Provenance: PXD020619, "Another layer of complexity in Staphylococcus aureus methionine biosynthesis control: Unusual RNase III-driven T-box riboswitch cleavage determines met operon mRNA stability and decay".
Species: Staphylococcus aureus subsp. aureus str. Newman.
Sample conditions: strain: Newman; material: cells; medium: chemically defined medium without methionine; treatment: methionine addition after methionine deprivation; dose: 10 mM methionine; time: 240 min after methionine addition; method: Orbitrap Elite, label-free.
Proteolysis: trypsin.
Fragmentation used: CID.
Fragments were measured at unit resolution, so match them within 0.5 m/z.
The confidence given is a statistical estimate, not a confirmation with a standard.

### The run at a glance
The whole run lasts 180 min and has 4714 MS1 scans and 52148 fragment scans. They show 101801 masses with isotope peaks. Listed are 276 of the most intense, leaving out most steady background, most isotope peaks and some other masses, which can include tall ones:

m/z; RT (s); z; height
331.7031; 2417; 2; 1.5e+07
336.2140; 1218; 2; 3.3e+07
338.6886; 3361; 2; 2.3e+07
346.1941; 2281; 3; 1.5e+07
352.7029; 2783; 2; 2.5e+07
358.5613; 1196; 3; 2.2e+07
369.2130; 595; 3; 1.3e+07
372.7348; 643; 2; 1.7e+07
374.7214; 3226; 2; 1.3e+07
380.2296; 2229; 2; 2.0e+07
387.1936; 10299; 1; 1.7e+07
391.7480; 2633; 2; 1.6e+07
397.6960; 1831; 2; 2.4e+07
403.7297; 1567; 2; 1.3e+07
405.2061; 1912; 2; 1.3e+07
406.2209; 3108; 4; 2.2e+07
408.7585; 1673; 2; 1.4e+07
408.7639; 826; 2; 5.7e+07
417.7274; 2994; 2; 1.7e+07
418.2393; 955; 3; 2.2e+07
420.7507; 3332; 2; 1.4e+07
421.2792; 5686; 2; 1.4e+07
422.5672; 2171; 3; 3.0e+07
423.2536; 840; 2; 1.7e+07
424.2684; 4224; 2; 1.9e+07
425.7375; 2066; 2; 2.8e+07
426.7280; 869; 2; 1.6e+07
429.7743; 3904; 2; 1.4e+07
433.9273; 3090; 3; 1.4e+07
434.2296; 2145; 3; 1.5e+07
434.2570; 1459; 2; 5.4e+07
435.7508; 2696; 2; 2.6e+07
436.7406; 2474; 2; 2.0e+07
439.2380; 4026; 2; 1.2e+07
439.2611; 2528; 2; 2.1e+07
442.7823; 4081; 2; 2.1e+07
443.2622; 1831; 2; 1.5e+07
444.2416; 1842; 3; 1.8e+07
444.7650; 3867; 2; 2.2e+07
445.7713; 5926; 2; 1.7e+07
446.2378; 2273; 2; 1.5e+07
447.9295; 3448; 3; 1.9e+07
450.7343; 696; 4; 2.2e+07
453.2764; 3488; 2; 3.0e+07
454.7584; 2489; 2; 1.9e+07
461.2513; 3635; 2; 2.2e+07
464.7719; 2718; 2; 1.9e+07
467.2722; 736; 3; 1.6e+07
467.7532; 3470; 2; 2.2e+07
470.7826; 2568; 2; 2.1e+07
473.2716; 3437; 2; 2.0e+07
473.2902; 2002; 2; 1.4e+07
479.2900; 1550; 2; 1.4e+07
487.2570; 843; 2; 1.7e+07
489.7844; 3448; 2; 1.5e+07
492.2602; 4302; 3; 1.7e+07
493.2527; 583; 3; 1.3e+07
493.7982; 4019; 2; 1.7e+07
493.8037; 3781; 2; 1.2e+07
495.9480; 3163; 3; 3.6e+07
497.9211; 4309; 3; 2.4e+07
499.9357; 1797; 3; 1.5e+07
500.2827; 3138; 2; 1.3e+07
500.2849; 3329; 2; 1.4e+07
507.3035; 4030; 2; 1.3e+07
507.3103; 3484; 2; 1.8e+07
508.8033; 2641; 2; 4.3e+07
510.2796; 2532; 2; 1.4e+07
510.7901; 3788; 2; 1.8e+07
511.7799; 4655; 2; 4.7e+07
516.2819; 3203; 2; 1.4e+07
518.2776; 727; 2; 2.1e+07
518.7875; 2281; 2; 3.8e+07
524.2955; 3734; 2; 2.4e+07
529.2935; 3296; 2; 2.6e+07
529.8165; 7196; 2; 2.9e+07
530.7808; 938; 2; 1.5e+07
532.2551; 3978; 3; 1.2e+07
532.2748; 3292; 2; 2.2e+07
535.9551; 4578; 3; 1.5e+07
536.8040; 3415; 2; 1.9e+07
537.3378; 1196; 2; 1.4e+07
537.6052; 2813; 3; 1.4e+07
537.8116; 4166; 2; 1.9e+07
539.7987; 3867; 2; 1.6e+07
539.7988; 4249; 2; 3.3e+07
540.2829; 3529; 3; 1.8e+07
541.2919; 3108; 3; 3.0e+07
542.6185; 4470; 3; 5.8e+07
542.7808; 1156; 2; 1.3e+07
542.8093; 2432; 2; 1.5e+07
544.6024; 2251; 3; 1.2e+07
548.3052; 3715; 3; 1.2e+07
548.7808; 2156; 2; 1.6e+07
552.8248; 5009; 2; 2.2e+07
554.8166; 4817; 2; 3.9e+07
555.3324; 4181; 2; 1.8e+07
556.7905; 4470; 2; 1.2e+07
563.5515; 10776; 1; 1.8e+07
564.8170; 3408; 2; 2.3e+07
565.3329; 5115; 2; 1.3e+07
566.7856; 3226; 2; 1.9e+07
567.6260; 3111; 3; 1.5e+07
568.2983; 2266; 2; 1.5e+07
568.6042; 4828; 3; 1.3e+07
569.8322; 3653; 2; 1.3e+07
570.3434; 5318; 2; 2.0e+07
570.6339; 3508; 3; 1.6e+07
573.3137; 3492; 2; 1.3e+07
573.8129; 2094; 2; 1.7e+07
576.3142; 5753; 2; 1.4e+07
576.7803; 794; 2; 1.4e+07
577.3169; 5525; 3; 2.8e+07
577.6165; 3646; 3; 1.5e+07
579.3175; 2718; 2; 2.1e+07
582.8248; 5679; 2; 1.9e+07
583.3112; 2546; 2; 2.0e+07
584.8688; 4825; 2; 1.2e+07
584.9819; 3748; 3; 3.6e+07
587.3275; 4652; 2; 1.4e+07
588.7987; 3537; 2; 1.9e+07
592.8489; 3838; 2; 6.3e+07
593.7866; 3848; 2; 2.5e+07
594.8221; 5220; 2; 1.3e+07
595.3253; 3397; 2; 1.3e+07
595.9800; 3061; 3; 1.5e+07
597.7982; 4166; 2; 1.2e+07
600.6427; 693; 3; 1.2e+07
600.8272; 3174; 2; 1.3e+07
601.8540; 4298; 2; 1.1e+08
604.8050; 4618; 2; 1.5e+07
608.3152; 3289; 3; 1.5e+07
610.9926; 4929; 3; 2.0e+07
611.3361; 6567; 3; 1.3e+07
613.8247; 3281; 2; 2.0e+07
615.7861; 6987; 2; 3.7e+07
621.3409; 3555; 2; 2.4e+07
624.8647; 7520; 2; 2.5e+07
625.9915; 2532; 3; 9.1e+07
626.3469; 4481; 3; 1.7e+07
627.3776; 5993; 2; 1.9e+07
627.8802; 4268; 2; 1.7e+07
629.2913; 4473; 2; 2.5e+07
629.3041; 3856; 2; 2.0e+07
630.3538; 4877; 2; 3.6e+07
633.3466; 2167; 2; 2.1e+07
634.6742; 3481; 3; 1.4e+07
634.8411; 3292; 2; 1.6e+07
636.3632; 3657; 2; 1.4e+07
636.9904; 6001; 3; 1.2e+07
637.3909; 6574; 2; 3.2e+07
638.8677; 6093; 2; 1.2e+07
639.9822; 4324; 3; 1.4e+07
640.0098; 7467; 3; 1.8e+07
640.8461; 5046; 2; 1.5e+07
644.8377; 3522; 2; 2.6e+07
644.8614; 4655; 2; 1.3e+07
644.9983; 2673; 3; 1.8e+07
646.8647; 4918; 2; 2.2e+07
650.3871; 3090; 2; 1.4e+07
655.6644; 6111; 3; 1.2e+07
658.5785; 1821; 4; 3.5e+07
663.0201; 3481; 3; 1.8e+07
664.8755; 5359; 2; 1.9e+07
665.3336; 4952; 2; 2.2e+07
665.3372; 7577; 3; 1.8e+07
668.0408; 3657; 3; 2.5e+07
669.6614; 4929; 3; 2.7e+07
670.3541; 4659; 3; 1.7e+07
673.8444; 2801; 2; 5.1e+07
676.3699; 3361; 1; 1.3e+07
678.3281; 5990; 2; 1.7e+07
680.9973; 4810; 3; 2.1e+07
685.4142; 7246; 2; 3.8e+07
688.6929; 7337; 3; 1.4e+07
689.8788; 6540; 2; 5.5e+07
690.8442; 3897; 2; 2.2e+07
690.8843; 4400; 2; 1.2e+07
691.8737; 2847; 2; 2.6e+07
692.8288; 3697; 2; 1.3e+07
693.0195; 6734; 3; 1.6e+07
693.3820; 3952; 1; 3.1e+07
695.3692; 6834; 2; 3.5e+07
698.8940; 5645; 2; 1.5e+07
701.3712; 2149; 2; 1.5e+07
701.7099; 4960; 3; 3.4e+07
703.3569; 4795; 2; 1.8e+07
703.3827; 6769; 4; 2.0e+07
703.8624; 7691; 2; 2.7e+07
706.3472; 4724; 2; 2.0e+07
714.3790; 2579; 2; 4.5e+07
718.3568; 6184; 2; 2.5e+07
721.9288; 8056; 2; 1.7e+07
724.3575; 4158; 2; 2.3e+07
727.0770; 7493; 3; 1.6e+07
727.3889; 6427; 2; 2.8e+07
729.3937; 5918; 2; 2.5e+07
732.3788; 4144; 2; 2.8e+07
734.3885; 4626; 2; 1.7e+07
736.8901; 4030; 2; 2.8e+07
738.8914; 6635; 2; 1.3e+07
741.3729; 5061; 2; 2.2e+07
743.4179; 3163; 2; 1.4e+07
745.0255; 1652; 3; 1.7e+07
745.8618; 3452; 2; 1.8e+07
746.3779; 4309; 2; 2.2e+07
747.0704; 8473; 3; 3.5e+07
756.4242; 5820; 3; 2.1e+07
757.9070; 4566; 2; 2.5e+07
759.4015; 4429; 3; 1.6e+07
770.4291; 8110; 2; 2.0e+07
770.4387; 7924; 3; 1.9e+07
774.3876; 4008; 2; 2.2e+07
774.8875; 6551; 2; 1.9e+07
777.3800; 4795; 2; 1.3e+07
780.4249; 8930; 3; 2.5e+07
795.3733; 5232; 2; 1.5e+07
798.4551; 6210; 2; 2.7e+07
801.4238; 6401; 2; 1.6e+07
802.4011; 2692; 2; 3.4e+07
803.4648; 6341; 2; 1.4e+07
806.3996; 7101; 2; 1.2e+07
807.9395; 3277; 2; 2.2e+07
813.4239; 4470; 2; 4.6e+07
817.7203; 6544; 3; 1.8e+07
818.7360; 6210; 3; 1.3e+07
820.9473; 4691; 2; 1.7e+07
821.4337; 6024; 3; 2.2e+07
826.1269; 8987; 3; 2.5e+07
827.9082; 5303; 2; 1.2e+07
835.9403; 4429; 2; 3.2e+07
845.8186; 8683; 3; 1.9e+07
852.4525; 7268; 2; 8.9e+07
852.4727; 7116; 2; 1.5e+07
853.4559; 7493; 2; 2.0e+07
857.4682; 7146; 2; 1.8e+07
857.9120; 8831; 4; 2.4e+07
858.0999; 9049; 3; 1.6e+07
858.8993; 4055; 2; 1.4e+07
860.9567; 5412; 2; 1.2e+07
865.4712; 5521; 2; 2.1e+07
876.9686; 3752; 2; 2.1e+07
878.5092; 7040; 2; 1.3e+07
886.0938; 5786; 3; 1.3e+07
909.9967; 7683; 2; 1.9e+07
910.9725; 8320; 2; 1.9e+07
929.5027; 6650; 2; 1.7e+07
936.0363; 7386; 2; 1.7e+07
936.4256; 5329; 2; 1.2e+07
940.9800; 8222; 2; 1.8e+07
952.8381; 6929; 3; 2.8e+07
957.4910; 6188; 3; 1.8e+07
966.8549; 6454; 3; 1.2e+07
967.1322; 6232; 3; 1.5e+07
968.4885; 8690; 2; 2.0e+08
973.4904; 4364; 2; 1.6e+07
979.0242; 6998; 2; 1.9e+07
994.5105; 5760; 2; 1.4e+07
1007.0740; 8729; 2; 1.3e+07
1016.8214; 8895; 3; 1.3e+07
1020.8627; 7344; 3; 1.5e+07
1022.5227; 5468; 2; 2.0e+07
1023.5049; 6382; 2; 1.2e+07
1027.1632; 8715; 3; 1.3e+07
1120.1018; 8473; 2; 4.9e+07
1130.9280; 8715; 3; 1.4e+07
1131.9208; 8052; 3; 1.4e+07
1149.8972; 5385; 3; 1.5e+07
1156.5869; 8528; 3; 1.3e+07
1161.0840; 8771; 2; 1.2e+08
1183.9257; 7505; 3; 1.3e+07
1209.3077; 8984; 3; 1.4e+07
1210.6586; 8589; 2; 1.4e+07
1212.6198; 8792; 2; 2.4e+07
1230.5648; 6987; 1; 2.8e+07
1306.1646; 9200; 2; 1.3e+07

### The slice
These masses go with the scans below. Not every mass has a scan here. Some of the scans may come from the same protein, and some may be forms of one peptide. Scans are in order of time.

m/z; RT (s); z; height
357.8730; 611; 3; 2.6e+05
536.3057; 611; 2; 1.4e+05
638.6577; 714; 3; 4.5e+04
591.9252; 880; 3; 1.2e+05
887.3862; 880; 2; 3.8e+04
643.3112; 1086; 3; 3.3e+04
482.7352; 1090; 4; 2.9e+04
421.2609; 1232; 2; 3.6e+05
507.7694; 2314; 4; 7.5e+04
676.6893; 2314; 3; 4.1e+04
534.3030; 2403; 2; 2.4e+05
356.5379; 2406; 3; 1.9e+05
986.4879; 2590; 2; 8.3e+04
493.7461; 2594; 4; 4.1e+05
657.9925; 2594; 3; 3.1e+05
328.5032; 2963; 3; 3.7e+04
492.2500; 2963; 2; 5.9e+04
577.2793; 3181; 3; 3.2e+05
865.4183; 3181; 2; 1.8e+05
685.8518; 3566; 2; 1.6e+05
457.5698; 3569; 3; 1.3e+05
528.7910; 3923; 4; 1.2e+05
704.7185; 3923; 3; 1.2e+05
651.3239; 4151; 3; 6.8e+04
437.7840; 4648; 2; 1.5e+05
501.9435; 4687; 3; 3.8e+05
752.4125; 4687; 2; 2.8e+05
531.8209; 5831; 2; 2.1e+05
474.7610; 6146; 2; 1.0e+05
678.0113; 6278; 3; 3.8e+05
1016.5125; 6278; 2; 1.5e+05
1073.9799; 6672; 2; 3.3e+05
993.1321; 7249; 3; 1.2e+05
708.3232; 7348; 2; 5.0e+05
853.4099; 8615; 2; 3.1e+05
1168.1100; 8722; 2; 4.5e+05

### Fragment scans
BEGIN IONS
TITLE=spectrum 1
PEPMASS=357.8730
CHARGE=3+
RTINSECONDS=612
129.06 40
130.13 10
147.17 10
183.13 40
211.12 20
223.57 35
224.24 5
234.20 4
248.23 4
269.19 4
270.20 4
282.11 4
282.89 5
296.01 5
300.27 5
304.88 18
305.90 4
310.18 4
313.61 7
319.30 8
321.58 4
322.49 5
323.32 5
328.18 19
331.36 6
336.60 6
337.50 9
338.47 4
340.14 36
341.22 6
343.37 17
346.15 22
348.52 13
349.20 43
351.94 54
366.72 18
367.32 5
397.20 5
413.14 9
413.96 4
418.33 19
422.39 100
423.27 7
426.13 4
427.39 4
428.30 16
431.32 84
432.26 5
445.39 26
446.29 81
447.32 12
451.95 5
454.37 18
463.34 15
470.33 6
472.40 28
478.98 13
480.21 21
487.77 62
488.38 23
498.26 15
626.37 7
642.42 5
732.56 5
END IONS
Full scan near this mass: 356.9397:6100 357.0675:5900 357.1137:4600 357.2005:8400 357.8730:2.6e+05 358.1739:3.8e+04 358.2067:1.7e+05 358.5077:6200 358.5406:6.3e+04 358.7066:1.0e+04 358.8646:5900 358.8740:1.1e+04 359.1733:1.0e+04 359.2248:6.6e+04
Leading candidate: PIEGTKPTTK (firm)
Ions assigned:
| m/z | ion |
|---|---|
| 129.06 | y1-H2O |
| 147.17 | y1 |
| 183.13 | a2 |
| 211.12 | b2 |
| 223.57 | y4²⁺ |
| 248.23 | y2 |
| 304.88 | b6-H2O²⁺ |
| 340.14 | b3 |
| 349.20 | y3 |
| 351.94 | parent-H2O³⁺ |
| 366.72 | y7²⁺ |
| 397.20 | b4 |
| 413.14 | b8²⁺ |
| 428.30 | y4-H2O |
| 431.32 | y8²⁺ |
| 446.29 | y4 |
| 447.32 | y4+i |
| 454.37 | b9-H2O²⁺ |
| 463.34 | b9²⁺ |
| 478.98 | y9-H2O²⁺ |
| 480.21 | b5-H2O |
| 487.77 | y9²⁺ |
| 498.26 | b5 |
| 626.37 | b6 |
| 732.56 | y7 |

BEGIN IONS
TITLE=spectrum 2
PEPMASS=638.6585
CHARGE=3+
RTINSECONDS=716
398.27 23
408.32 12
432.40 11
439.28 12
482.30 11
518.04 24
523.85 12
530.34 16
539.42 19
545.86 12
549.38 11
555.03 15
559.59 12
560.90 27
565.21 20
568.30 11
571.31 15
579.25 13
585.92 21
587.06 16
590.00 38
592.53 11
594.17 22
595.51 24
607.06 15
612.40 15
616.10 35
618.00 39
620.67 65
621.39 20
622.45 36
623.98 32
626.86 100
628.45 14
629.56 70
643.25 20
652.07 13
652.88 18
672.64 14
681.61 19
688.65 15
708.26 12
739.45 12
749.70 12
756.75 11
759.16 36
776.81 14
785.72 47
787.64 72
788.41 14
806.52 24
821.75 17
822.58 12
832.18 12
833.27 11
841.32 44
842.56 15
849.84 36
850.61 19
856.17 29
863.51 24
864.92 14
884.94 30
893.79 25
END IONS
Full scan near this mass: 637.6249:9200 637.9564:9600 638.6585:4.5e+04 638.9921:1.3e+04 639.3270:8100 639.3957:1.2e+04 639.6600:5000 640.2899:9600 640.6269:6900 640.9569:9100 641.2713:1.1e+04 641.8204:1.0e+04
Leading candidate: unknown

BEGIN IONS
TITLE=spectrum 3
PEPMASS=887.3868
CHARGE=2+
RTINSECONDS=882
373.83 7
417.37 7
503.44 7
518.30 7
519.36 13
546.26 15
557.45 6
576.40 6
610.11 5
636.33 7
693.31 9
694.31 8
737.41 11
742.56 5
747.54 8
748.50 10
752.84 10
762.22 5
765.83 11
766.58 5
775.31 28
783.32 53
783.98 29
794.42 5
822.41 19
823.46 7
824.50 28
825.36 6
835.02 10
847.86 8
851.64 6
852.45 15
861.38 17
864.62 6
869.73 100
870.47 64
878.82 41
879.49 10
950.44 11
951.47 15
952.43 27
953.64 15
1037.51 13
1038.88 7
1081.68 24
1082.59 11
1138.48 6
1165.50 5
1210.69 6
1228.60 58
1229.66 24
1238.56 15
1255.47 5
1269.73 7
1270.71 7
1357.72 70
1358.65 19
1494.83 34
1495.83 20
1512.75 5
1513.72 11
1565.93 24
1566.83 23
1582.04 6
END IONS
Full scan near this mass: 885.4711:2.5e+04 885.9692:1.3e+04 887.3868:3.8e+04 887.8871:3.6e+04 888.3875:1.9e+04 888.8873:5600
Leading candidate: AHAHEFEQSTMNESR (firm)
Ions assigned:
| m/z | ion |
|---|---|
| 417.37 | b4 |
| 518.30 | a5 |
| 519.36 | b9²⁺ |
| 546.26 | b5 |
| 636.33 | y5 |
| 693.31 | b6 |
| 737.41 | y6 |
| 783.32 | y13²⁺ |
| 794.42 | a7 |
| 822.41 | b7 |
| 823.46 | b7+i |
| 824.50 | y7 |
| 825.36 | y7+i |
| 878.82 | parent-H2O²⁺ |
| 950.44 | b8 |
| 952.43 | y8 |
| 1037.51 | b9 |
| 1081.68 | y9 |
| 1082.59 | y9+i |
| 1138.48 | b10 |
| 1210.69 | y10-H2O |
| 1228.60 | y10 |
| 1229.66 | y10+i |
| 1269.73 | b11 |
| 1270.71 | b11+i |
| 1357.72 | y11 |
| 1358.65 | y11+i |
| 1494.83 | y12 |
| 1495.83 | y12+i |
| 1512.75 | b13 |
| 1565.93 | y13 |
| 1566.83 | y13+i |

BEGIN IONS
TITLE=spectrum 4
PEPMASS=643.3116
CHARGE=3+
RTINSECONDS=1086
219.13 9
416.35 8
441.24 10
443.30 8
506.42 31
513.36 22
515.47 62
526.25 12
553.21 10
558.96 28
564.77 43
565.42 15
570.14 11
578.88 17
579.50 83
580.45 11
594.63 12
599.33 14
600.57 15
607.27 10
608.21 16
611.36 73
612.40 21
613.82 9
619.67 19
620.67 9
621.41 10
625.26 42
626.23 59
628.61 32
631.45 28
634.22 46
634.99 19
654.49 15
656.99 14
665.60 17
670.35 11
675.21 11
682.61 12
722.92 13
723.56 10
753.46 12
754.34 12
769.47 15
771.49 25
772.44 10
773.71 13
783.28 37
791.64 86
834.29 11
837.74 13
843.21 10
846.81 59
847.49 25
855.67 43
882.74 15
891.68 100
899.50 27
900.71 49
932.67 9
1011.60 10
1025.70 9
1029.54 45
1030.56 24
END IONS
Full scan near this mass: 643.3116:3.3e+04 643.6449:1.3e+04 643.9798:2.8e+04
Leading candidate: AFQHDATKPYDKTYDK (firm)
Ions assigned:
| m/z | ion |
|---|---|
| 219.13 | b2 |
| 515.47 | y8²⁺ |
| 526.25 | y4 |
| 579.50 | y9²⁺ |
| 599.33 | b5 |
| 654.49 | y5 |
| 665.60 | y11²⁺ |
| 670.35 | b6 |
| 722.92 | y12²⁺ |
| 753.46 | b7-H2O |
| 769.47 | y6 |
| 771.49 | b7 |
| 772.44 | b7+i |
| 791.64 | y13²⁺ |
| 834.29 | b14²⁺ |
| 855.67 | y14²⁺ |
| 891.68 | b15²⁺ |
| 899.50 | b8 |
| 932.67 | y7 |
| 1029.54 | y8 |
| 1030.56 | y8+i |

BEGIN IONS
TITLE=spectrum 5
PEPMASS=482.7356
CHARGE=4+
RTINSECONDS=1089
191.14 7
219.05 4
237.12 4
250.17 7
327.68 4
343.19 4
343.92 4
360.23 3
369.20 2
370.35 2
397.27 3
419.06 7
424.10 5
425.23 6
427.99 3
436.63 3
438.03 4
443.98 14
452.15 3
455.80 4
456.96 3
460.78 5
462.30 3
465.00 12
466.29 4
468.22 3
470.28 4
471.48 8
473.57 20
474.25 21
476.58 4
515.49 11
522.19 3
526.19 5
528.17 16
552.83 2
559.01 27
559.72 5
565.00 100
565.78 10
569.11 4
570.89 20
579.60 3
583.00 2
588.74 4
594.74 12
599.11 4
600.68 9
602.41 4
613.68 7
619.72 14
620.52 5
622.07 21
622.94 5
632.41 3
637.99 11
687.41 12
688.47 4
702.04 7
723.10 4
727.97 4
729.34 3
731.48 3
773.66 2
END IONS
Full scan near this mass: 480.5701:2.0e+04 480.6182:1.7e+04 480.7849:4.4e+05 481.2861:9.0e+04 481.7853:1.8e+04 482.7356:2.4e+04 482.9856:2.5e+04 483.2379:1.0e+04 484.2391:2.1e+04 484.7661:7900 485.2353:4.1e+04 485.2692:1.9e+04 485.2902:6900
The same neutral mass as scan 4, at another charge and at about the same time. Recurring here: scan 4's b2, b5, y4 and y8²⁺.
Leading candidate: AFQHDATKPYDKTYDK (firm)
Ions assigned:
| m/z | ion |
|---|---|
| 191.14 | a2 |
| 219.05 | b2 |
| 425.23 | y3 |
| 443.98 | y11³⁺ |
| 515.49 | y8²⁺ |
| 526.19 | y4 |
| 528.17 | y13³⁺ |
| 565.00 | y14-H2O³⁺ or y14-NH3³⁺ |
| 594.74 | b15³⁺ |
| 599.11 | b5 |
| 619.72 | y15³⁺ |
| 637.99 | b11²⁺ |

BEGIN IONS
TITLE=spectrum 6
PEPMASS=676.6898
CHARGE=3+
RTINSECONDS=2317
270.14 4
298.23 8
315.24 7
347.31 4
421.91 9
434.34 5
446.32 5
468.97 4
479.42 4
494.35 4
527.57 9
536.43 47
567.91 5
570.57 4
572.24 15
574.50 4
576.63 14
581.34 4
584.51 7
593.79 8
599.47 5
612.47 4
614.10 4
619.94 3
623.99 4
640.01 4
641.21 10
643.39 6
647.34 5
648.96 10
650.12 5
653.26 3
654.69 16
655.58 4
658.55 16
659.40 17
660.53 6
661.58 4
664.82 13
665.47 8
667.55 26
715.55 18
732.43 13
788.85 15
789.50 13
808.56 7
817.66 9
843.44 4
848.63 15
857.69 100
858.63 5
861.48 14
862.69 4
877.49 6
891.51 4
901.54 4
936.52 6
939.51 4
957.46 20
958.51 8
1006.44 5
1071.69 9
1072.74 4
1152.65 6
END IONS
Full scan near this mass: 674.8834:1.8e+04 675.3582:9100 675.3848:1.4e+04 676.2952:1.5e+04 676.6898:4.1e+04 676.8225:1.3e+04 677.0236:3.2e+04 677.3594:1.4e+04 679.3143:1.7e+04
Leading candidate: WKHFGSVDPIEGTKPTTK (firm)
Ions assigned:
| m/z | ion |
|---|---|
| 298.23 | b2-NH3 |
| 315.24 | b2 |
| 421.91 | b7²⁺ |
| 434.34 | b3-H2O |
| 446.32 | y4 |
| 527.57 | b9²⁺ or y10-H2O²⁺ |
| 536.43 | y10²⁺ |
| 572.24 | y16³⁺ |
| 574.50 | y5 |
| 581.34 | b4-H2O |
| 584.51 | b10²⁺ |
| 593.79 | y11²⁺ |
| 599.47 | b4 |
| 643.39 | y12²⁺ |
| 648.96 | b11²⁺ |
| 715.55 | y14²⁺ |
| 732.43 | y7 |
| 788.85 | y15²⁺ |
| 843.44 | y8-H2O |
| 848.63 | y16-H2O²⁺ |
| 857.69 | y16²⁺ |
| 861.48 | y8 |
| 939.51 | b8-H2O |
| 957.46 | b8 |
| 958.51 | b8+i |
| 1071.69 | y10 |
| 1072.74 | y10+i |

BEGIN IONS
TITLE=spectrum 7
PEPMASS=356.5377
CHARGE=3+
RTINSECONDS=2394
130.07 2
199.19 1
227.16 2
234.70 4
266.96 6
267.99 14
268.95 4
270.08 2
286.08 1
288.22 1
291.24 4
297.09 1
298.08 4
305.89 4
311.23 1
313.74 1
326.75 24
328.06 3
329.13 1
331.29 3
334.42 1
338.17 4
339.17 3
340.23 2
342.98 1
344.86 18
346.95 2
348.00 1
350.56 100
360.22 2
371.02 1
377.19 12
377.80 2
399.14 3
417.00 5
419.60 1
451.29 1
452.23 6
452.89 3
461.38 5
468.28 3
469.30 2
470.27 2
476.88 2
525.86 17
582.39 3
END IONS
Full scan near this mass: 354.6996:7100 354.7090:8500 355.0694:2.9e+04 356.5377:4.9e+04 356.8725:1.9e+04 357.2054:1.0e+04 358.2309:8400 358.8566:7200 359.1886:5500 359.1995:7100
Leading candidate: QWTAIHLAK (firm)
Ions assigned:
| m/z | ion |
|---|---|
| 234.70 | y4²⁺ |
| 291.24 | y5²⁺ |
| 298.08 | b2-NH3 |
| 326.75 | y6²⁺ |
| 331.29 | y3 |
| 350.56 | parent-H2O³⁺ |
| 377.19 | y7²⁺ |
| 399.14 | b3-NH3 |
| 468.28 | y4 |

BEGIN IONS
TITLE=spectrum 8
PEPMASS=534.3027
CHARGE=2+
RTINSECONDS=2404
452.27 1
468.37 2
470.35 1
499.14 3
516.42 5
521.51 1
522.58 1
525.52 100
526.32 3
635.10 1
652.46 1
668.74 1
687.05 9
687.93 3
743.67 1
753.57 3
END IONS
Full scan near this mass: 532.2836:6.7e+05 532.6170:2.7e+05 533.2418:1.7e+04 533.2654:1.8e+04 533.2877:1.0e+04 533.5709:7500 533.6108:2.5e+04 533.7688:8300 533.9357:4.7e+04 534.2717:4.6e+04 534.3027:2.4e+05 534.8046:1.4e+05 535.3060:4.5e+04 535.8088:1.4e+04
Leading candidate: QWTAIHLAK (firm)
Ions assigned:
| m/z | ion |
|---|---|
| 468.37 | y4 |
| 525.52 | parent-H2O²⁺ |
| 753.57 | y7 |

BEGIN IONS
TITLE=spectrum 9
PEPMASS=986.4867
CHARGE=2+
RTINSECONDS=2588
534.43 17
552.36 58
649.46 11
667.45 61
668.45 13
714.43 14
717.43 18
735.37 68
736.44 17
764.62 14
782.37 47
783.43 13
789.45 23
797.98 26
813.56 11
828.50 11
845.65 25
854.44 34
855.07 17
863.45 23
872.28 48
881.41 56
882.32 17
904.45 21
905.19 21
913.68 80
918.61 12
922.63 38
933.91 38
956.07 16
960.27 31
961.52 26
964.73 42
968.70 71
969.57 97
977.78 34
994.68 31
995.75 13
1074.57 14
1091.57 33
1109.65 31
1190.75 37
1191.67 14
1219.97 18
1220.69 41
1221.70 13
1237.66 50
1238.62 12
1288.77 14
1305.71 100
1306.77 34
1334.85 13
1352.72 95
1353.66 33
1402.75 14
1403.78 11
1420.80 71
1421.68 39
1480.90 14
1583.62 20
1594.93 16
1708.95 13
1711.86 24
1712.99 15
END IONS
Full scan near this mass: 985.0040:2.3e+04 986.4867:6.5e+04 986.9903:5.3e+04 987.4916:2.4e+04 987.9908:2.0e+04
Leading candidate: TYINKDQDIVDDYKNK (firm)
Ions assigned:
| m/z | ion |
|---|---|
| 534.43 | y4-H2O |
| 552.36 | y4 |
| 649.46 | y5-H2O |
| 667.45 | y5 |
| 668.45 | y5+i |
| 717.43 | b6-H2O |
| 735.37 | b6 |
| 736.44 | b6+i |
| 782.37 | y6 |
| 783.43 | y6+i |
| 797.98 | y13²⁺ |
| 845.65 | b7-H2O or y14-H2O²⁺ |
| 854.44 | y14²⁺ |
| 863.45 | b7 |
| 881.41 | y7 |
| 882.32 | y7+i |
| 913.68 | b15²⁺ |
| 977.78 | parent-H2O²⁺ |
| 994.68 | y8 |
| 995.75 | y8+i |
| 1074.57 | b9-NH3 |
| 1091.57 | b9 |
| 1109.65 | y9 |
| 1190.75 | b10 |
| 1191.67 | b10+i |
| 1237.66 | y10 |
| 1238.62 | y10+i |
| 1288.77 | b11-NH3 |
| 1305.71 | b11 |
| 1306.77 | b11+i |
| 1352.72 | y11 |
| 1353.66 | y11+i |
| 1402.75 | b12-H2O |
| 1420.80 | b12 |
| 1421.68 | b12+i |
| 1480.90 | y12 |
| 1583.62 | b13 |
| 1594.93 | y13 |
| 1711.86 | b14 |
| 1712.99 | b14+i |

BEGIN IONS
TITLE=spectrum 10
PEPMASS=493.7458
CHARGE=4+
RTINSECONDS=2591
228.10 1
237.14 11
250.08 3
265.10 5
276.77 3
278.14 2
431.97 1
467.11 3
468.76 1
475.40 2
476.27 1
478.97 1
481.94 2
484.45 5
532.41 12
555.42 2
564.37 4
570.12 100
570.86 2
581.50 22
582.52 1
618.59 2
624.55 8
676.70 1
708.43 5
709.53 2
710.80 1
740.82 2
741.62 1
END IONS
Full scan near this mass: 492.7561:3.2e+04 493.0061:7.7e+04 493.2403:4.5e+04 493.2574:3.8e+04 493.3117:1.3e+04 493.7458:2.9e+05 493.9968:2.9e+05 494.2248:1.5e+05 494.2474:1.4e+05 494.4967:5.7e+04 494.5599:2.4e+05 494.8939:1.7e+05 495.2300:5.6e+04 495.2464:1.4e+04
Leading candidate: TYINKDQDIVDDYKNK (firm)
Ions assigned:
| m/z | ion |
|---|---|
| 237.14 | a2 |
| 265.10 | b2 |
| 276.77 | y4²⁺ |
| 532.41 | y13³⁺ |
| 570.12 | y14³⁺ |
| 624.55 | y15³⁺ |
| 740.82 | y12²⁺ |

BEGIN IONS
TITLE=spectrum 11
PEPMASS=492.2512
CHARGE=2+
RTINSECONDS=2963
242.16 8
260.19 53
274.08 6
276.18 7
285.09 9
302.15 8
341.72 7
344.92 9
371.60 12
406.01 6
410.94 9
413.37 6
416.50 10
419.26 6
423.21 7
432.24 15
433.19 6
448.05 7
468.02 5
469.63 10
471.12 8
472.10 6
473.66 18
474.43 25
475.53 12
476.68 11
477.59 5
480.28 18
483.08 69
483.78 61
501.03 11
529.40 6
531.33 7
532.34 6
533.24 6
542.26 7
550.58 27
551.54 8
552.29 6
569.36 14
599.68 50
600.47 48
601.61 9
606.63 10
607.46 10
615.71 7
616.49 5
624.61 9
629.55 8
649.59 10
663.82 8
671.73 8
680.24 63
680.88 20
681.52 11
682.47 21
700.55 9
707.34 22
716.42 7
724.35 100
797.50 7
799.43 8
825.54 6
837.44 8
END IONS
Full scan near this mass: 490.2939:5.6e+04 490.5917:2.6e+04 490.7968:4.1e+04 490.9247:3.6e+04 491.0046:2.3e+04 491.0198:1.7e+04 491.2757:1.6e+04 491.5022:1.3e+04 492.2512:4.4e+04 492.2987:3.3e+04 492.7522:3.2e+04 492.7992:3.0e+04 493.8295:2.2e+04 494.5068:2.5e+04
Leading candidate: WDIHGDLK (good)
Ions assigned:
| m/z | ion |
|---|---|
| 242.16 | y2-H2O |
| 260.19 | y2 |
| 274.08 | a2 |
| 302.15 | b2 |
| 341.72 | y6²⁺ |
| 432.24 | y4 |
| 433.19 | y4+i |
| 483.08 | parent-H2O²⁺ |
| 569.36 | y5 |
| 682.47 | y6 |
| 724.35 | b6 |
| 797.50 | y7 |
| 837.44 | b7 |

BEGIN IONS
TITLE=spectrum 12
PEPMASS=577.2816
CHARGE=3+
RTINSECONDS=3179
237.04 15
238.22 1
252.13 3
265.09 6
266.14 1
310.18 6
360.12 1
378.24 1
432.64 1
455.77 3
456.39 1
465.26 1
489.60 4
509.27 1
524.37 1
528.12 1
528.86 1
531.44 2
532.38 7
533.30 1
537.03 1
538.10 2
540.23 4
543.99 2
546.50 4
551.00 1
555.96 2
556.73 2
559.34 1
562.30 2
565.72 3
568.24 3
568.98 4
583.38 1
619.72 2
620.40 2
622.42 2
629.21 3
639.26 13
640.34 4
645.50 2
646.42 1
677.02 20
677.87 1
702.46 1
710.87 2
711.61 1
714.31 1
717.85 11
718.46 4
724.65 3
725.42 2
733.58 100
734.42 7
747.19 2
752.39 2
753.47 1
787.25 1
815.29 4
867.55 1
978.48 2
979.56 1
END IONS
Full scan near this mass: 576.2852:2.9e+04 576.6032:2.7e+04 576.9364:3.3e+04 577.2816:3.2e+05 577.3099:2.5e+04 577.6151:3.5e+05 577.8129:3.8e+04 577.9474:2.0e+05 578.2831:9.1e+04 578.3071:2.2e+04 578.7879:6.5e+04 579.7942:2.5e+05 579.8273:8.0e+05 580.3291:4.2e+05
Compared with scan 9, this peptide measures about 242.14 Da lighter. Shifted by that mass, divided by the ion's charge: that scan's y4 to 310.18 (y2 here), y6 to 540.23 (y4 here), y7 to 639.26 (y5 here), y8 to 752.39 (y6 here), y13²⁺ to 677.02 (y11²⁺ here).
Leading candidate: TYINKDQDIVDDYK (firm)
Ions assigned:
| m/z | ion |
|---|---|
| 237.04 | a2 |
| 265.09 | b2 |
| 310.18 | y2 |
| 540.23 | y4 |
| 546.50 | b9²⁺ |
| 555.96 | y9²⁺ |
| 619.72 | y10²⁺ |
| 639.26 | y5 |
| 640.34 | y5+i |
| 677.02 | y11²⁺ |
| 733.58 | y12²⁺ |
| 752.39 | y6 |
| 753.47 | y6+i |
| 978.48 | b8 |
| 979.56 | b8+i |

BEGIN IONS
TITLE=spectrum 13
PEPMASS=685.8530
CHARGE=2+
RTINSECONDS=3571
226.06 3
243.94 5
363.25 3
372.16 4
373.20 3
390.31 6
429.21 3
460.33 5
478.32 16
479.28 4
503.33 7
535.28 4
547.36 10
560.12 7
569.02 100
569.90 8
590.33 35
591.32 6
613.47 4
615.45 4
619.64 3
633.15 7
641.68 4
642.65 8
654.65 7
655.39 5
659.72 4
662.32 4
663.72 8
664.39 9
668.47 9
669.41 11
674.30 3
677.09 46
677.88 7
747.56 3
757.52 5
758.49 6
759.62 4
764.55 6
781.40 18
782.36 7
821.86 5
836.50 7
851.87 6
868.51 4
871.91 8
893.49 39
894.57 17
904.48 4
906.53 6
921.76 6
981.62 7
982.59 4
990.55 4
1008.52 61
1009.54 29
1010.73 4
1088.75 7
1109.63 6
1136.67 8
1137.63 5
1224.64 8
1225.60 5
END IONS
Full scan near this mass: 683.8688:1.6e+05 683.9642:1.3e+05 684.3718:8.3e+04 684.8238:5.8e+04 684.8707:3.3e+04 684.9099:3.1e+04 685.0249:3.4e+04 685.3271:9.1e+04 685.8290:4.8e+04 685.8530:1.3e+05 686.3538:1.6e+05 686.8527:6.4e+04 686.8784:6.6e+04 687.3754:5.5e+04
Leading candidate: SFKDGFVSIQDK (firm)
Ions assigned:
| m/z | ion |
|---|---|
| 363.25 | b3 |
| 372.16 | y3-H2O |
| 390.31 | y3 |
| 460.33 | b4-H2O |
| 478.32 | b4 |
| 479.28 | b4+i |
| 503.33 | y4 |
| 535.28 | b5 |
| 569.02 | y10²⁺ |
| 590.33 | y5 |
| 591.32 | y5+i |
| 642.65 | y11²⁺ |
| 664.39 | b6-H2O |
| 677.09 | parent-H2O²⁺ |
| 781.40 | b7 |
| 782.36 | b7+i |
| 836.50 | y7 |
| 868.51 | b8 |
| 893.49 | y8 |
| 894.57 | y8+i |
| 981.62 | b9 |
| 982.59 | b9+i |
| 990.55 | y9-H2O |
| 1008.52 | y9 |
| 1009.54 | y9+i |
| 1109.63 | b10 |
| 1136.67 | y10 |
| 1137.63 | y10+i |
| 1224.64 | b11 |
| 1225.60 | b11+i |

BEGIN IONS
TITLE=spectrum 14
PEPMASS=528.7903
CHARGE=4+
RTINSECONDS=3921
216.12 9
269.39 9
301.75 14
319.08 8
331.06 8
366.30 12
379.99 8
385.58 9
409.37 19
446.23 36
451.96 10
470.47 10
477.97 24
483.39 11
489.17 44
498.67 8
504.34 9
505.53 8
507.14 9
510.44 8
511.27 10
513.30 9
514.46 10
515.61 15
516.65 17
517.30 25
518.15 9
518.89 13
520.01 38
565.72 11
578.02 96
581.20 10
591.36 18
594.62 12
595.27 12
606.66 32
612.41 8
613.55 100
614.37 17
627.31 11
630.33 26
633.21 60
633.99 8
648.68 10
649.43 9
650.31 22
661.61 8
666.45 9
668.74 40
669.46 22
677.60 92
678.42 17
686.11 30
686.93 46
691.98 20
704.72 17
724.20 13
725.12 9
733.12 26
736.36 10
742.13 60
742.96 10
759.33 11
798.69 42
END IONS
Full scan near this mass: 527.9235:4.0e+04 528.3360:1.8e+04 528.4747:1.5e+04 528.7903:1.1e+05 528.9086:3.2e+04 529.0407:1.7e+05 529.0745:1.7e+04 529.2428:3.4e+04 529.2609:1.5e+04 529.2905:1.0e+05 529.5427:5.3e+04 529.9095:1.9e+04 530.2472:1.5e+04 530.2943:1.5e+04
Leading candidate: SKDSVLEQASLHLLSSGGKR (firm)
Ions assigned:
| m/z | ion |
|---|---|
| 216.12 | b2 |
| 331.06 | b3 |
| 504.34 | y5 |
| 517.30 | b5 |
| 518.15 | b5+i |
| 578.02 | y11²⁺ |
| 591.36 | y6 |
| 612.41 | b6-H2O |
| 613.55 | y12²⁺ |
| 630.33 | b6 |
| 633.21 | y18³⁺ |
| 648.68 | b12²⁺ |
| 677.60 | y13²⁺ |
| 742.13 | y14²⁺ |
| 759.33 | b7 |
| 798.69 | y15²⁺ |

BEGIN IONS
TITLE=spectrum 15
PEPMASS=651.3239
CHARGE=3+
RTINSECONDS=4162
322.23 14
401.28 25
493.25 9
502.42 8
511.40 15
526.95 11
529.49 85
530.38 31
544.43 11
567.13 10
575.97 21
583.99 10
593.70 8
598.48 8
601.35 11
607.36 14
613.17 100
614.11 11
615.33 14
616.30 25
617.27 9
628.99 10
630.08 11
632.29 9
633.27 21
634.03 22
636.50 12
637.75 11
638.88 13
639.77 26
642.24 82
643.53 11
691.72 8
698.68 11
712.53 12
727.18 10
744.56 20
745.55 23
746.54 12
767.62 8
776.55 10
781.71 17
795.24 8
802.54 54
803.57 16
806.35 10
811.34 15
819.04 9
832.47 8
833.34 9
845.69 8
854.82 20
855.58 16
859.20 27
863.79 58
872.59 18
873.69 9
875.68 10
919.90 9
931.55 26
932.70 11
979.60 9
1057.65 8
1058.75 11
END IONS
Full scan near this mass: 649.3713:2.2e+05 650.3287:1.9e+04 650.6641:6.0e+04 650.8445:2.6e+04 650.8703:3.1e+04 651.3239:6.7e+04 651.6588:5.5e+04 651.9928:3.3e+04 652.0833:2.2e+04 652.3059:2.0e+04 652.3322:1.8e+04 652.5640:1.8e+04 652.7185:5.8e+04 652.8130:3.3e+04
Leading candidate: DSERKEFEEC[Carbamidomethyl]IQIIR (firm)
Ions assigned:
| m/z | ion |
|---|---|
| 401.28 | y3 |
| 502.42 | b8-H2O²⁺ |
| 511.40 | b8²⁺ or y4-H2O |
| 529.49 | y4 |
| 530.38 | y4+i |
| 575.97 | b9²⁺ |
| 613.17 | y14³⁺ |
| 616.30 | b5 |
| 617.27 | b5+i |
| 712.53 | b11²⁺ |
| 776.55 | b12²⁺ |
| 802.54 | y6 |
| 803.57 | y6+i |
| 875.68 | y13²⁺ |
| 931.55 | y7 |
| 932.70 | y7+i |

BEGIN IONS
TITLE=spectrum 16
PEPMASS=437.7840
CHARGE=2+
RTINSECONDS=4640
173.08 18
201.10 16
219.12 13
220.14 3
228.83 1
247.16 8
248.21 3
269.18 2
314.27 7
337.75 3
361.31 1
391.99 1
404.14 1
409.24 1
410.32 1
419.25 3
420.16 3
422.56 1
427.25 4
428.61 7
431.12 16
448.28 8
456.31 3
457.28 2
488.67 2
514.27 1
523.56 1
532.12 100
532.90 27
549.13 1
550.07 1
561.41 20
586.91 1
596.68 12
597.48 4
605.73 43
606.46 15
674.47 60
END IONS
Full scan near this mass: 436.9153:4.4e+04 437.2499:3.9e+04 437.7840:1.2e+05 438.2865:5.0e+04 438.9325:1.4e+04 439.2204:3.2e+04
Leading candidate: SLLLSLTK (firm)
Ions assigned:
| m/z | ion |
|---|---|
| 173.08 | a2 |
| 201.10 | b2 |
| 248.21 | y2 |
| 314.27 | b3 |
| 337.75 | y6²⁺ |
| 361.31 | y3 |
| 427.25 | b4 |
| 448.28 | y4 |
| 561.41 | y5 |
| 674.47 | y6 |

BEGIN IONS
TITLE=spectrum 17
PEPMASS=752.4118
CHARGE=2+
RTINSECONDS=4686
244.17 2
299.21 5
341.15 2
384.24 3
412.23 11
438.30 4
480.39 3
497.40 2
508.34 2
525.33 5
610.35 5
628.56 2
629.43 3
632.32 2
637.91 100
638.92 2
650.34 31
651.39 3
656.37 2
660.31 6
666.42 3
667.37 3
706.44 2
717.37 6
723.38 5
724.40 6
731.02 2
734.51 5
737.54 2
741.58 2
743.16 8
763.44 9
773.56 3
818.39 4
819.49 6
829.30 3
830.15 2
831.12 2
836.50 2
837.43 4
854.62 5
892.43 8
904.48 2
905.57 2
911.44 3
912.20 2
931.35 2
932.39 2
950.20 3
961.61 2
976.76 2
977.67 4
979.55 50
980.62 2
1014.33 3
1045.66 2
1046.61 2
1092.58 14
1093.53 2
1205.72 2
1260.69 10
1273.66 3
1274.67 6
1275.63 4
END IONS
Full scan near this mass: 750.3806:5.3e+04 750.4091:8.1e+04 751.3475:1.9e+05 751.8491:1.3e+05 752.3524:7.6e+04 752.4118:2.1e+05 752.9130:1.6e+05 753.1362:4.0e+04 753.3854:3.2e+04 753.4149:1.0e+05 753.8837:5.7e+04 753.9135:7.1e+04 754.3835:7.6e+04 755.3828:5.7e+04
Leading candidate: ALNLISELPDGHPK (firm)
Ions assigned:
| m/z | ion |
|---|---|
| 244.17 | y2 |
| 299.21 | b3 |
| 384.24 | a4 |
| 412.23 | b4 |
| 438.30 | y4 |
| 497.40 | a5 |
| 508.34 | b5-NH3 |
| 525.33 | b5 |
| 650.34 | y6 |
| 651.39 | y6+i |
| 723.38 | b7-H2O |
| 724.40 | b7-NH3 |
| 741.58 | b7 |
| 743.16 | parent-H2O²⁺ |
| 763.44 | y7 |
| 836.50 | b8-H2O |
| 837.43 | b8-NH3 |
| 854.62 | b8 |
| 892.43 | y8 |
| 979.55 | y9 |
| 980.62 | y9+i |
| 1092.58 | y10 |
| 1093.53 | y10+i |
| 1205.72 | y11 |
| 1260.69 | b12 |

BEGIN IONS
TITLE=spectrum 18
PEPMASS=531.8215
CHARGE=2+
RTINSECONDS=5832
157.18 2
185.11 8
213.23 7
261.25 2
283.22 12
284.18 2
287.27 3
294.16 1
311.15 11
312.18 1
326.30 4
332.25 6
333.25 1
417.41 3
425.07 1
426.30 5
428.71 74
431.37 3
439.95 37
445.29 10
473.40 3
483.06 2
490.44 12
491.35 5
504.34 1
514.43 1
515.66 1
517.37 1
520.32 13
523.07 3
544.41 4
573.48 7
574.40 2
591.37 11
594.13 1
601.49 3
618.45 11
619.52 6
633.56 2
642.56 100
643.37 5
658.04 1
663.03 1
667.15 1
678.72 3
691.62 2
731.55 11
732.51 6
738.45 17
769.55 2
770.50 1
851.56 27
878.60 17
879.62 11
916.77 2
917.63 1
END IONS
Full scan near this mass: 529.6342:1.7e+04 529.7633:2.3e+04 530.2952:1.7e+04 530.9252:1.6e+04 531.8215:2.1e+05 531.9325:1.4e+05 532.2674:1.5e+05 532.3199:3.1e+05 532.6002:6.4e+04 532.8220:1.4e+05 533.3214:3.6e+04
Leading candidate: ALFLQPVFK (firm)
Ions assigned:
| m/z | ion |
|---|---|
| 185.11 | b2 |
| 332.25 | b3 |
| 417.41 | a4 |
| 439.95 | y7²⁺ |
| 445.29 | b4 |
| 473.40 | y4-NH3 |
| 490.44 | y4 |
| 491.35 | y4+i |
| 523.07 | parent-H2O²⁺ |
| 573.48 | b5 |
| 574.40 | b5+i |
| 601.49 | y5-NH3 |
| 618.45 | y5 |
| 731.55 | y6 |
| 732.51 | y6+i |
| 769.55 | b7 |
| 770.50 | b7+i |
| 878.60 | y7 |
| 879.62 | y7+i |

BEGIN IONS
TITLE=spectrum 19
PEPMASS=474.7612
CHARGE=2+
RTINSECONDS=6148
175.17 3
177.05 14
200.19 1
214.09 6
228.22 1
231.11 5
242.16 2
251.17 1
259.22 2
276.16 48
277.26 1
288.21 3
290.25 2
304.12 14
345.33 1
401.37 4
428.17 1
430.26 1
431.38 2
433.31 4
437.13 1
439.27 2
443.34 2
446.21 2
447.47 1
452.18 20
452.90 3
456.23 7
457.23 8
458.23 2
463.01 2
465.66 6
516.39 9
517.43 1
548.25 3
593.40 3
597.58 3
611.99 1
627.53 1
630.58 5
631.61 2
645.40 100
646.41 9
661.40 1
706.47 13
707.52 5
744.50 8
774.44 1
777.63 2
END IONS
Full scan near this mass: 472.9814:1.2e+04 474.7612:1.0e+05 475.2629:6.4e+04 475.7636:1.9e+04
Leading candidate: [Carbamidomethyl]-FVEDLIR (good)
Ions assigned:
| m/z | ion |
|---|---|
| 175.17 | y1 |
| 177.05 | a1 |
| 276.16 | a2 |
| 288.21 | y2 |
| 304.12 | b2 |
| 401.37 | y3 |
| 433.31 | b3 |
| 516.39 | y4 |
| 517.43 | y4+i |
| 548.25 | b4 |
| 645.40 | y5 |
| 646.41 | y5+i |
| 744.50 | y6 |

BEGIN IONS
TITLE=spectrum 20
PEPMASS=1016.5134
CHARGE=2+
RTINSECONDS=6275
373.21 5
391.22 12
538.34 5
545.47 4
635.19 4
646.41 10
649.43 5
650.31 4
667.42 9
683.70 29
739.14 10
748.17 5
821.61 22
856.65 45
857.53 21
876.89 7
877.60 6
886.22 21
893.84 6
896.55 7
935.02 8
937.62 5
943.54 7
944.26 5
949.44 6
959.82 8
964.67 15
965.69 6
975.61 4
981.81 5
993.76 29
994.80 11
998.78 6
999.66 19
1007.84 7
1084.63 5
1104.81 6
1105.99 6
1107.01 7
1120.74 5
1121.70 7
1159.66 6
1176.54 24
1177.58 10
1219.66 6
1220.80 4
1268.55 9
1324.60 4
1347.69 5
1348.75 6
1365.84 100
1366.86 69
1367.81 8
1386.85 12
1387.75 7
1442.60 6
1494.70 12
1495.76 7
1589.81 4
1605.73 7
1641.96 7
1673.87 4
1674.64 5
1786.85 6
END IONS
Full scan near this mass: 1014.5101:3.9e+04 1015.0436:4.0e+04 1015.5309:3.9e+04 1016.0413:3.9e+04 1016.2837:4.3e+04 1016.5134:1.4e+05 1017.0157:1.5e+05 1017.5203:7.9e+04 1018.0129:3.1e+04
Leading candidate: NFEFEPFQHPITGELVK (firm)
Ions assigned:
| m/z | ion |
|---|---|
| 373.21 | b3-H2O |
| 391.22 | b3 |
| 538.34 | b4 |
| 545.47 | y5 |
| 635.19 | y11²⁺ |
| 646.41 | y6 |
| 649.43 | b5-H2O |
| 667.42 | b5 |
| 683.70 | y12²⁺ |
| 739.14 | y13-H2O²⁺ |
| 748.17 | y13²⁺ |
| 821.61 | y14²⁺ |
| 856.65 | y8 |
| 857.53 | y8+i |
| 886.22 | y15²⁺ |
| 959.82 | y16²⁺ |
| 975.61 | y9-H2O |
| 993.76 | y9 |
| 994.80 | y9+i |
| 1104.81 | y10-NH3 |
| 1121.70 | y10 |
| 1159.66 | b9-NH3 |
| 1176.54 | b9 |
| 1177.58 | b9+i |
| 1268.55 | y11 |
| 1347.69 | y12-H2O |
| 1348.75 | y12-NH3 |
| 1365.84 | y12 |
| 1366.86 | y12+i |
| 1386.85 | b11 |
| 1387.75 | b11+i |
| 1494.70 | y13 |
| 1495.76 | y13+i |
| 1641.96 | y14 |
| 1673.87 | b14 |
| 1786.85 | b15 |

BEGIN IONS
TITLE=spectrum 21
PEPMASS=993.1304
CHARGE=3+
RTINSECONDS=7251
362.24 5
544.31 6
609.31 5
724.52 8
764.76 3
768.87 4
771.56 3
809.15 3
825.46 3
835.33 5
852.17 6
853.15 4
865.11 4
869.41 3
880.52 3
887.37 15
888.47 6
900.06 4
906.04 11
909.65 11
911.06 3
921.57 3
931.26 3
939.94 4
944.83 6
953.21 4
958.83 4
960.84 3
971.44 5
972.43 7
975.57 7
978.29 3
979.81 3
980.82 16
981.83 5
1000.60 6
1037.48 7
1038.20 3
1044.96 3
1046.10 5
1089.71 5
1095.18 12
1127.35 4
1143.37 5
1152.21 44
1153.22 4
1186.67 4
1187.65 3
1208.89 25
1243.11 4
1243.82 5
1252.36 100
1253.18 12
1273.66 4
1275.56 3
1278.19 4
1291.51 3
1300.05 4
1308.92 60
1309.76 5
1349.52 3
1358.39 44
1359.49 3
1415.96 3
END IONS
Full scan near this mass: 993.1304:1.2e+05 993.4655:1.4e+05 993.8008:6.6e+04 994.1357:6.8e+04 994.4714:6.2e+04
Leading candidate: VYVISLNDNAADGRDTSWIYDADFEK (firm)
Ions assigned:
| m/z | ion |
|---|---|
| 362.24 | b3 |
| 609.31 | y5 |
| 724.52 | y6 |
| 771.56 | b7-H2O |
| 852.17 | y14²⁺ |
| 887.37 | y7 |
| 888.47 | y7+i |
| 906.04 | y24³⁺ |
| 909.65 | y15²⁺ |
| 980.82 | y17²⁺ or b18-H2O²⁺ |
| 1046.10 | b19²⁺ |
| 1089.71 | b10 |
| 1095.18 | y19²⁺ |
| 1152.21 | y20²⁺ |
| 1186.67 | y9 |
| 1187.65 | y9+i |
| 1208.89 | y21²⁺ |
| 1252.36 | y22²⁺ |
| 1273.66 | y10 |
| 1278.19 | b23²⁺ |
| 1308.92 | y23²⁺ |
| 1358.39 | y24²⁺ |

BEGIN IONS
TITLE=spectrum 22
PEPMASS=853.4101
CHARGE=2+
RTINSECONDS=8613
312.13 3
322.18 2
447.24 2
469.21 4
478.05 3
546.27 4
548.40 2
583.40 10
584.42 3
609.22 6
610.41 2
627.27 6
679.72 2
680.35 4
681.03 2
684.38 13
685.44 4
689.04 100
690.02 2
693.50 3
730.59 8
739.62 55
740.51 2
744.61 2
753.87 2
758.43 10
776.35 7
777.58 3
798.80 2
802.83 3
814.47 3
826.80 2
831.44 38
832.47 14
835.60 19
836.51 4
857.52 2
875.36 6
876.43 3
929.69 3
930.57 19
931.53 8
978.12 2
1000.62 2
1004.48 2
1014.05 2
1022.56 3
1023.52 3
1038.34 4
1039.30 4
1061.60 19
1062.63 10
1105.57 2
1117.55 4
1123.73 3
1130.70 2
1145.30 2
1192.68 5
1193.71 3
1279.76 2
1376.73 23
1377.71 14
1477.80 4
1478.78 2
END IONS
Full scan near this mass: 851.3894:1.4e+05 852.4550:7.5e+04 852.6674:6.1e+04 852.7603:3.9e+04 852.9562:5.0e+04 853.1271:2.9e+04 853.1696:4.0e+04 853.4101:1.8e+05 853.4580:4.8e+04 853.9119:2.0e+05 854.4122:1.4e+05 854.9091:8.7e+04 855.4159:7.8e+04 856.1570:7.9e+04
Leading candidate: EVTPSMMVFTNFFR (firm)
Ions assigned:
| m/z | ion |
|---|---|
| 312.13 | b3-H2O |
| 322.18 | y2 |
| 469.21 | y3 |
| 583.40 | y4 |
| 584.42 | y4+i |
| 627.27 | b6-H2O |
| 684.38 | y5 |
| 685.44 | y5+i |
| 689.04 | y11²⁺ |
| 739.62 | y12²⁺ |
| 758.43 | b7-H2O |
| 776.35 | b7 |
| 814.47 | y6-NH3 |
| 831.44 | y6 |
| 832.47 | y6+i |
| 857.52 | b8-H2O |
| 875.36 | b8 |
| 876.43 | b8+i |
| 930.57 | y7 |
| 931.53 | y7+i |
| 1004.48 | b9-H2O |
| 1022.56 | b9 |
| 1061.60 | y8 |
| 1062.63 | y8+i |
| 1105.57 | b10-H2O |
| 1123.73 | b10 |
| 1192.68 | y9 |
| 1193.71 | y9+i |
| 1279.76 | y10 |
| 1376.73 | y11 |
| 1377.71 | y11+i |
| 1477.80 | y12 |
| 1478.78 | y12+i |

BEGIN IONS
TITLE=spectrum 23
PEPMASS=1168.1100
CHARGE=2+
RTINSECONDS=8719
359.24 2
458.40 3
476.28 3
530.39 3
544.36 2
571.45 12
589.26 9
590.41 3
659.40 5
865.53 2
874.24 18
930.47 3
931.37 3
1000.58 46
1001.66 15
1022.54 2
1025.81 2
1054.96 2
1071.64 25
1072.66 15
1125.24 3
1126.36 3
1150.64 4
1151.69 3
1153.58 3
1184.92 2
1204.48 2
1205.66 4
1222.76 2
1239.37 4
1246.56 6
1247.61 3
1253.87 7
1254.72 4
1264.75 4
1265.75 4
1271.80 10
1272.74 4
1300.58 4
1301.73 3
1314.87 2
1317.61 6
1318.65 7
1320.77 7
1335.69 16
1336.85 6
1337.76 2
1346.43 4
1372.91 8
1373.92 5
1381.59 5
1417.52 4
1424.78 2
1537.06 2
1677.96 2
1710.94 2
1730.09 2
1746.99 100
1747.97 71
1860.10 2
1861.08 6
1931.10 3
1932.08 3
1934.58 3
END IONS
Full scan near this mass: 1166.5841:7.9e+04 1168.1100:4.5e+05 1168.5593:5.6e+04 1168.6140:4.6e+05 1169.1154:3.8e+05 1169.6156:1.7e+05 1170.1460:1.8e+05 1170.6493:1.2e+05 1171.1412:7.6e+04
Leading candidate: GFTVAIPNYTSLAPMLEQLNR (firm)
Ions assigned:
| m/z | ion |
|---|---|
| 458.40 | b5-H2O |
| 476.28 | b5 |
| 530.39 | y4 |
| 571.45 | b6-H2O |
| 589.26 | b6 |
| 590.41 | b6+i |
| 659.40 | y5 |
| 874.24 | y15²⁺ |
| 930.47 | y16²⁺ |
| 1000.58 | y8 |
| 1001.66 | y8+i |
| 1071.64 | y9 |
| 1072.66 | y9+i |
| 1151.69 | b11 |
| 1253.87 | y11-H2O |
| 1264.75 | b12 |
| 1265.75 | b12+i |
| 1271.80 | y11 |
| 1272.74 | y11+i |
| 1318.65 | b13-NH3 |
| 1335.69 | b13 |
| 1336.85 | b13+i |
| 1372.91 | y12 |
| 1373.92 | y12+i |
| 1746.99 | y15 |
| 1747.97 | y15+i |
| 1860.10 | y16 |
| 1931.10 | y17 |
| 1932.08 | y17+i |

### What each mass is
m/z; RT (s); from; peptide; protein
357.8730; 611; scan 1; PIEGTKPTTK; folE2
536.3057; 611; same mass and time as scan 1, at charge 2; PIEGTKPTTK; folE2
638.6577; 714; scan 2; unknown; -
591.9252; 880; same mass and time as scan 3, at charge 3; AHAHEFEQSTMNESR; murT
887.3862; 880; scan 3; AHAHEFEQSTMNESR; murT
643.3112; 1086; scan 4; AFQHDATKPYDKTYDK; 16S rRNA (cytosine(967)-C(5))-methyltransferase (A0A0H3KCD6)
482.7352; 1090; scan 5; AFQHDATKPYDKTYDK; 16S rRNA (cytosine(967)-C(5))-methyltransferase (A0A0H3KCD6)
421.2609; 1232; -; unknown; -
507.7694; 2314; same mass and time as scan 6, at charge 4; WKHFGSVDPIEGTKPTTK; folE2
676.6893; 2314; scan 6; WKHFGSVDPIEGTKPTTK; folE2
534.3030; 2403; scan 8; QWTAIHLAK; murT
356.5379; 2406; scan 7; QWTAIHLAK; murT
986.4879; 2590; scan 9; TYINKDQDIVDDYKNK; folE2
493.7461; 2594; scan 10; TYINKDQDIVDDYKNK; folE2
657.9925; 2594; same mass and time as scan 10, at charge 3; TYINKDQDIVDDYKNK; folE2
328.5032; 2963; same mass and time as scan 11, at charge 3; WDIHGDLK; Mannose-6-phosphate isomerase (A0A0H3KFC5)
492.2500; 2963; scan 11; WDIHGDLK; Mannose-6-phosphate isomerase (A0A0H3KFC5)
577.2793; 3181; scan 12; TYINKDQDIVDDYK; folE2
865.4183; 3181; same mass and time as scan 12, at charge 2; TYINKDQDIVDDYK; folE2
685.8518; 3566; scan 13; SFKDGFVSIQDK; 16S rRNA (cytosine(967)-C(5))-methyltransferase (A0A0H3KCD6)
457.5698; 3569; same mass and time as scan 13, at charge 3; SFKDGFVSIQDK; 16S rRNA (cytosine(967)-C(5))-methyltransferase (A0A0H3KCD6)
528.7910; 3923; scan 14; SKDSVLEQASLHLLSSGGKR; hepT
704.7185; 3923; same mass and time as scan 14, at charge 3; SKDSVLEQASLHLLSSGGKR; hepT
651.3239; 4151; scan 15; DSERKEFEEC[Carbamidomethyl]IQIIR; hepT
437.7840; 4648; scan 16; SLLLSLTK; hepT
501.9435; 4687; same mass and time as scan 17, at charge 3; ALNLISELPDGHPK; hepT
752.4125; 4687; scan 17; ALNLISELPDGHPK; hepT
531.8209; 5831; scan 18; ALFLQPVFK; Mannose-6-phosphate isomerase (A0A0H3KFC5)
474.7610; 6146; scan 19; [Carbamidomethyl]-FVEDLIR; folE2
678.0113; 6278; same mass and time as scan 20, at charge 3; NFEFEPFQHPITGELVK; 16S rRNA (cytosine(967)-C(5))-methyltransferase (A0A0H3KCD6)
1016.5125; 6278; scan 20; NFEFEPFQHPITGELVK; 16S rRNA (cytosine(967)-C(5))-methyltransferase (A0A0H3KCD6)
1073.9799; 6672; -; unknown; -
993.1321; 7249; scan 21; VYVISLNDNAADGRDTSWIYDADFEK; murT
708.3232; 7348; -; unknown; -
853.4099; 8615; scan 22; EVTPSMMVFTNFFR; murT
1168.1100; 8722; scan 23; GFTVAIPNYTSLAPMLEQLNR; murT

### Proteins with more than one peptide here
- Scans 1, 6, 9, 10, 12 and 19: 5 peptides of GTP cyclohydrolase FolE2 (folE2, A6QEL9). These scans cover residues 13-30, 198-213 and 248-254 of its 292 residues.
- Scans 3, 7, 8, 21, 22 and 23: 5 peptides of Lipid II isoglutaminyl synthase (glutamine-hydrolyzing) subunit MurT (murT, A0A0H3JUU7). These scans cover residues 3-11, 120-133, 186-200, 335-360 and 410-430 of its 437 residues.
- Scans 4, 5, 13 and 20: 3 peptides of 16S rRNA (cytosine(967)-C(5))-methyltransferase (NWMN_1127, A0A0H3KCD6). These scans cover residues 224-235, 303-318 and 395-411 of its 435 residues.
- Scans 11 and 18: 2 peptides of Mannose-6-phosphate isomerase (NWMN_2541, A0A0H3KFC5). These scans cover residues 2-10 and 248-255 of its 312 residues.
- Scans 14, 15, 16 and 17: 4 peptides of Heptaprenyl diphosphate synthase component II (hepT, A0A0H3K8L1). These scans cover residues 26-45, 261-275 and 294-315 of its 322 residues.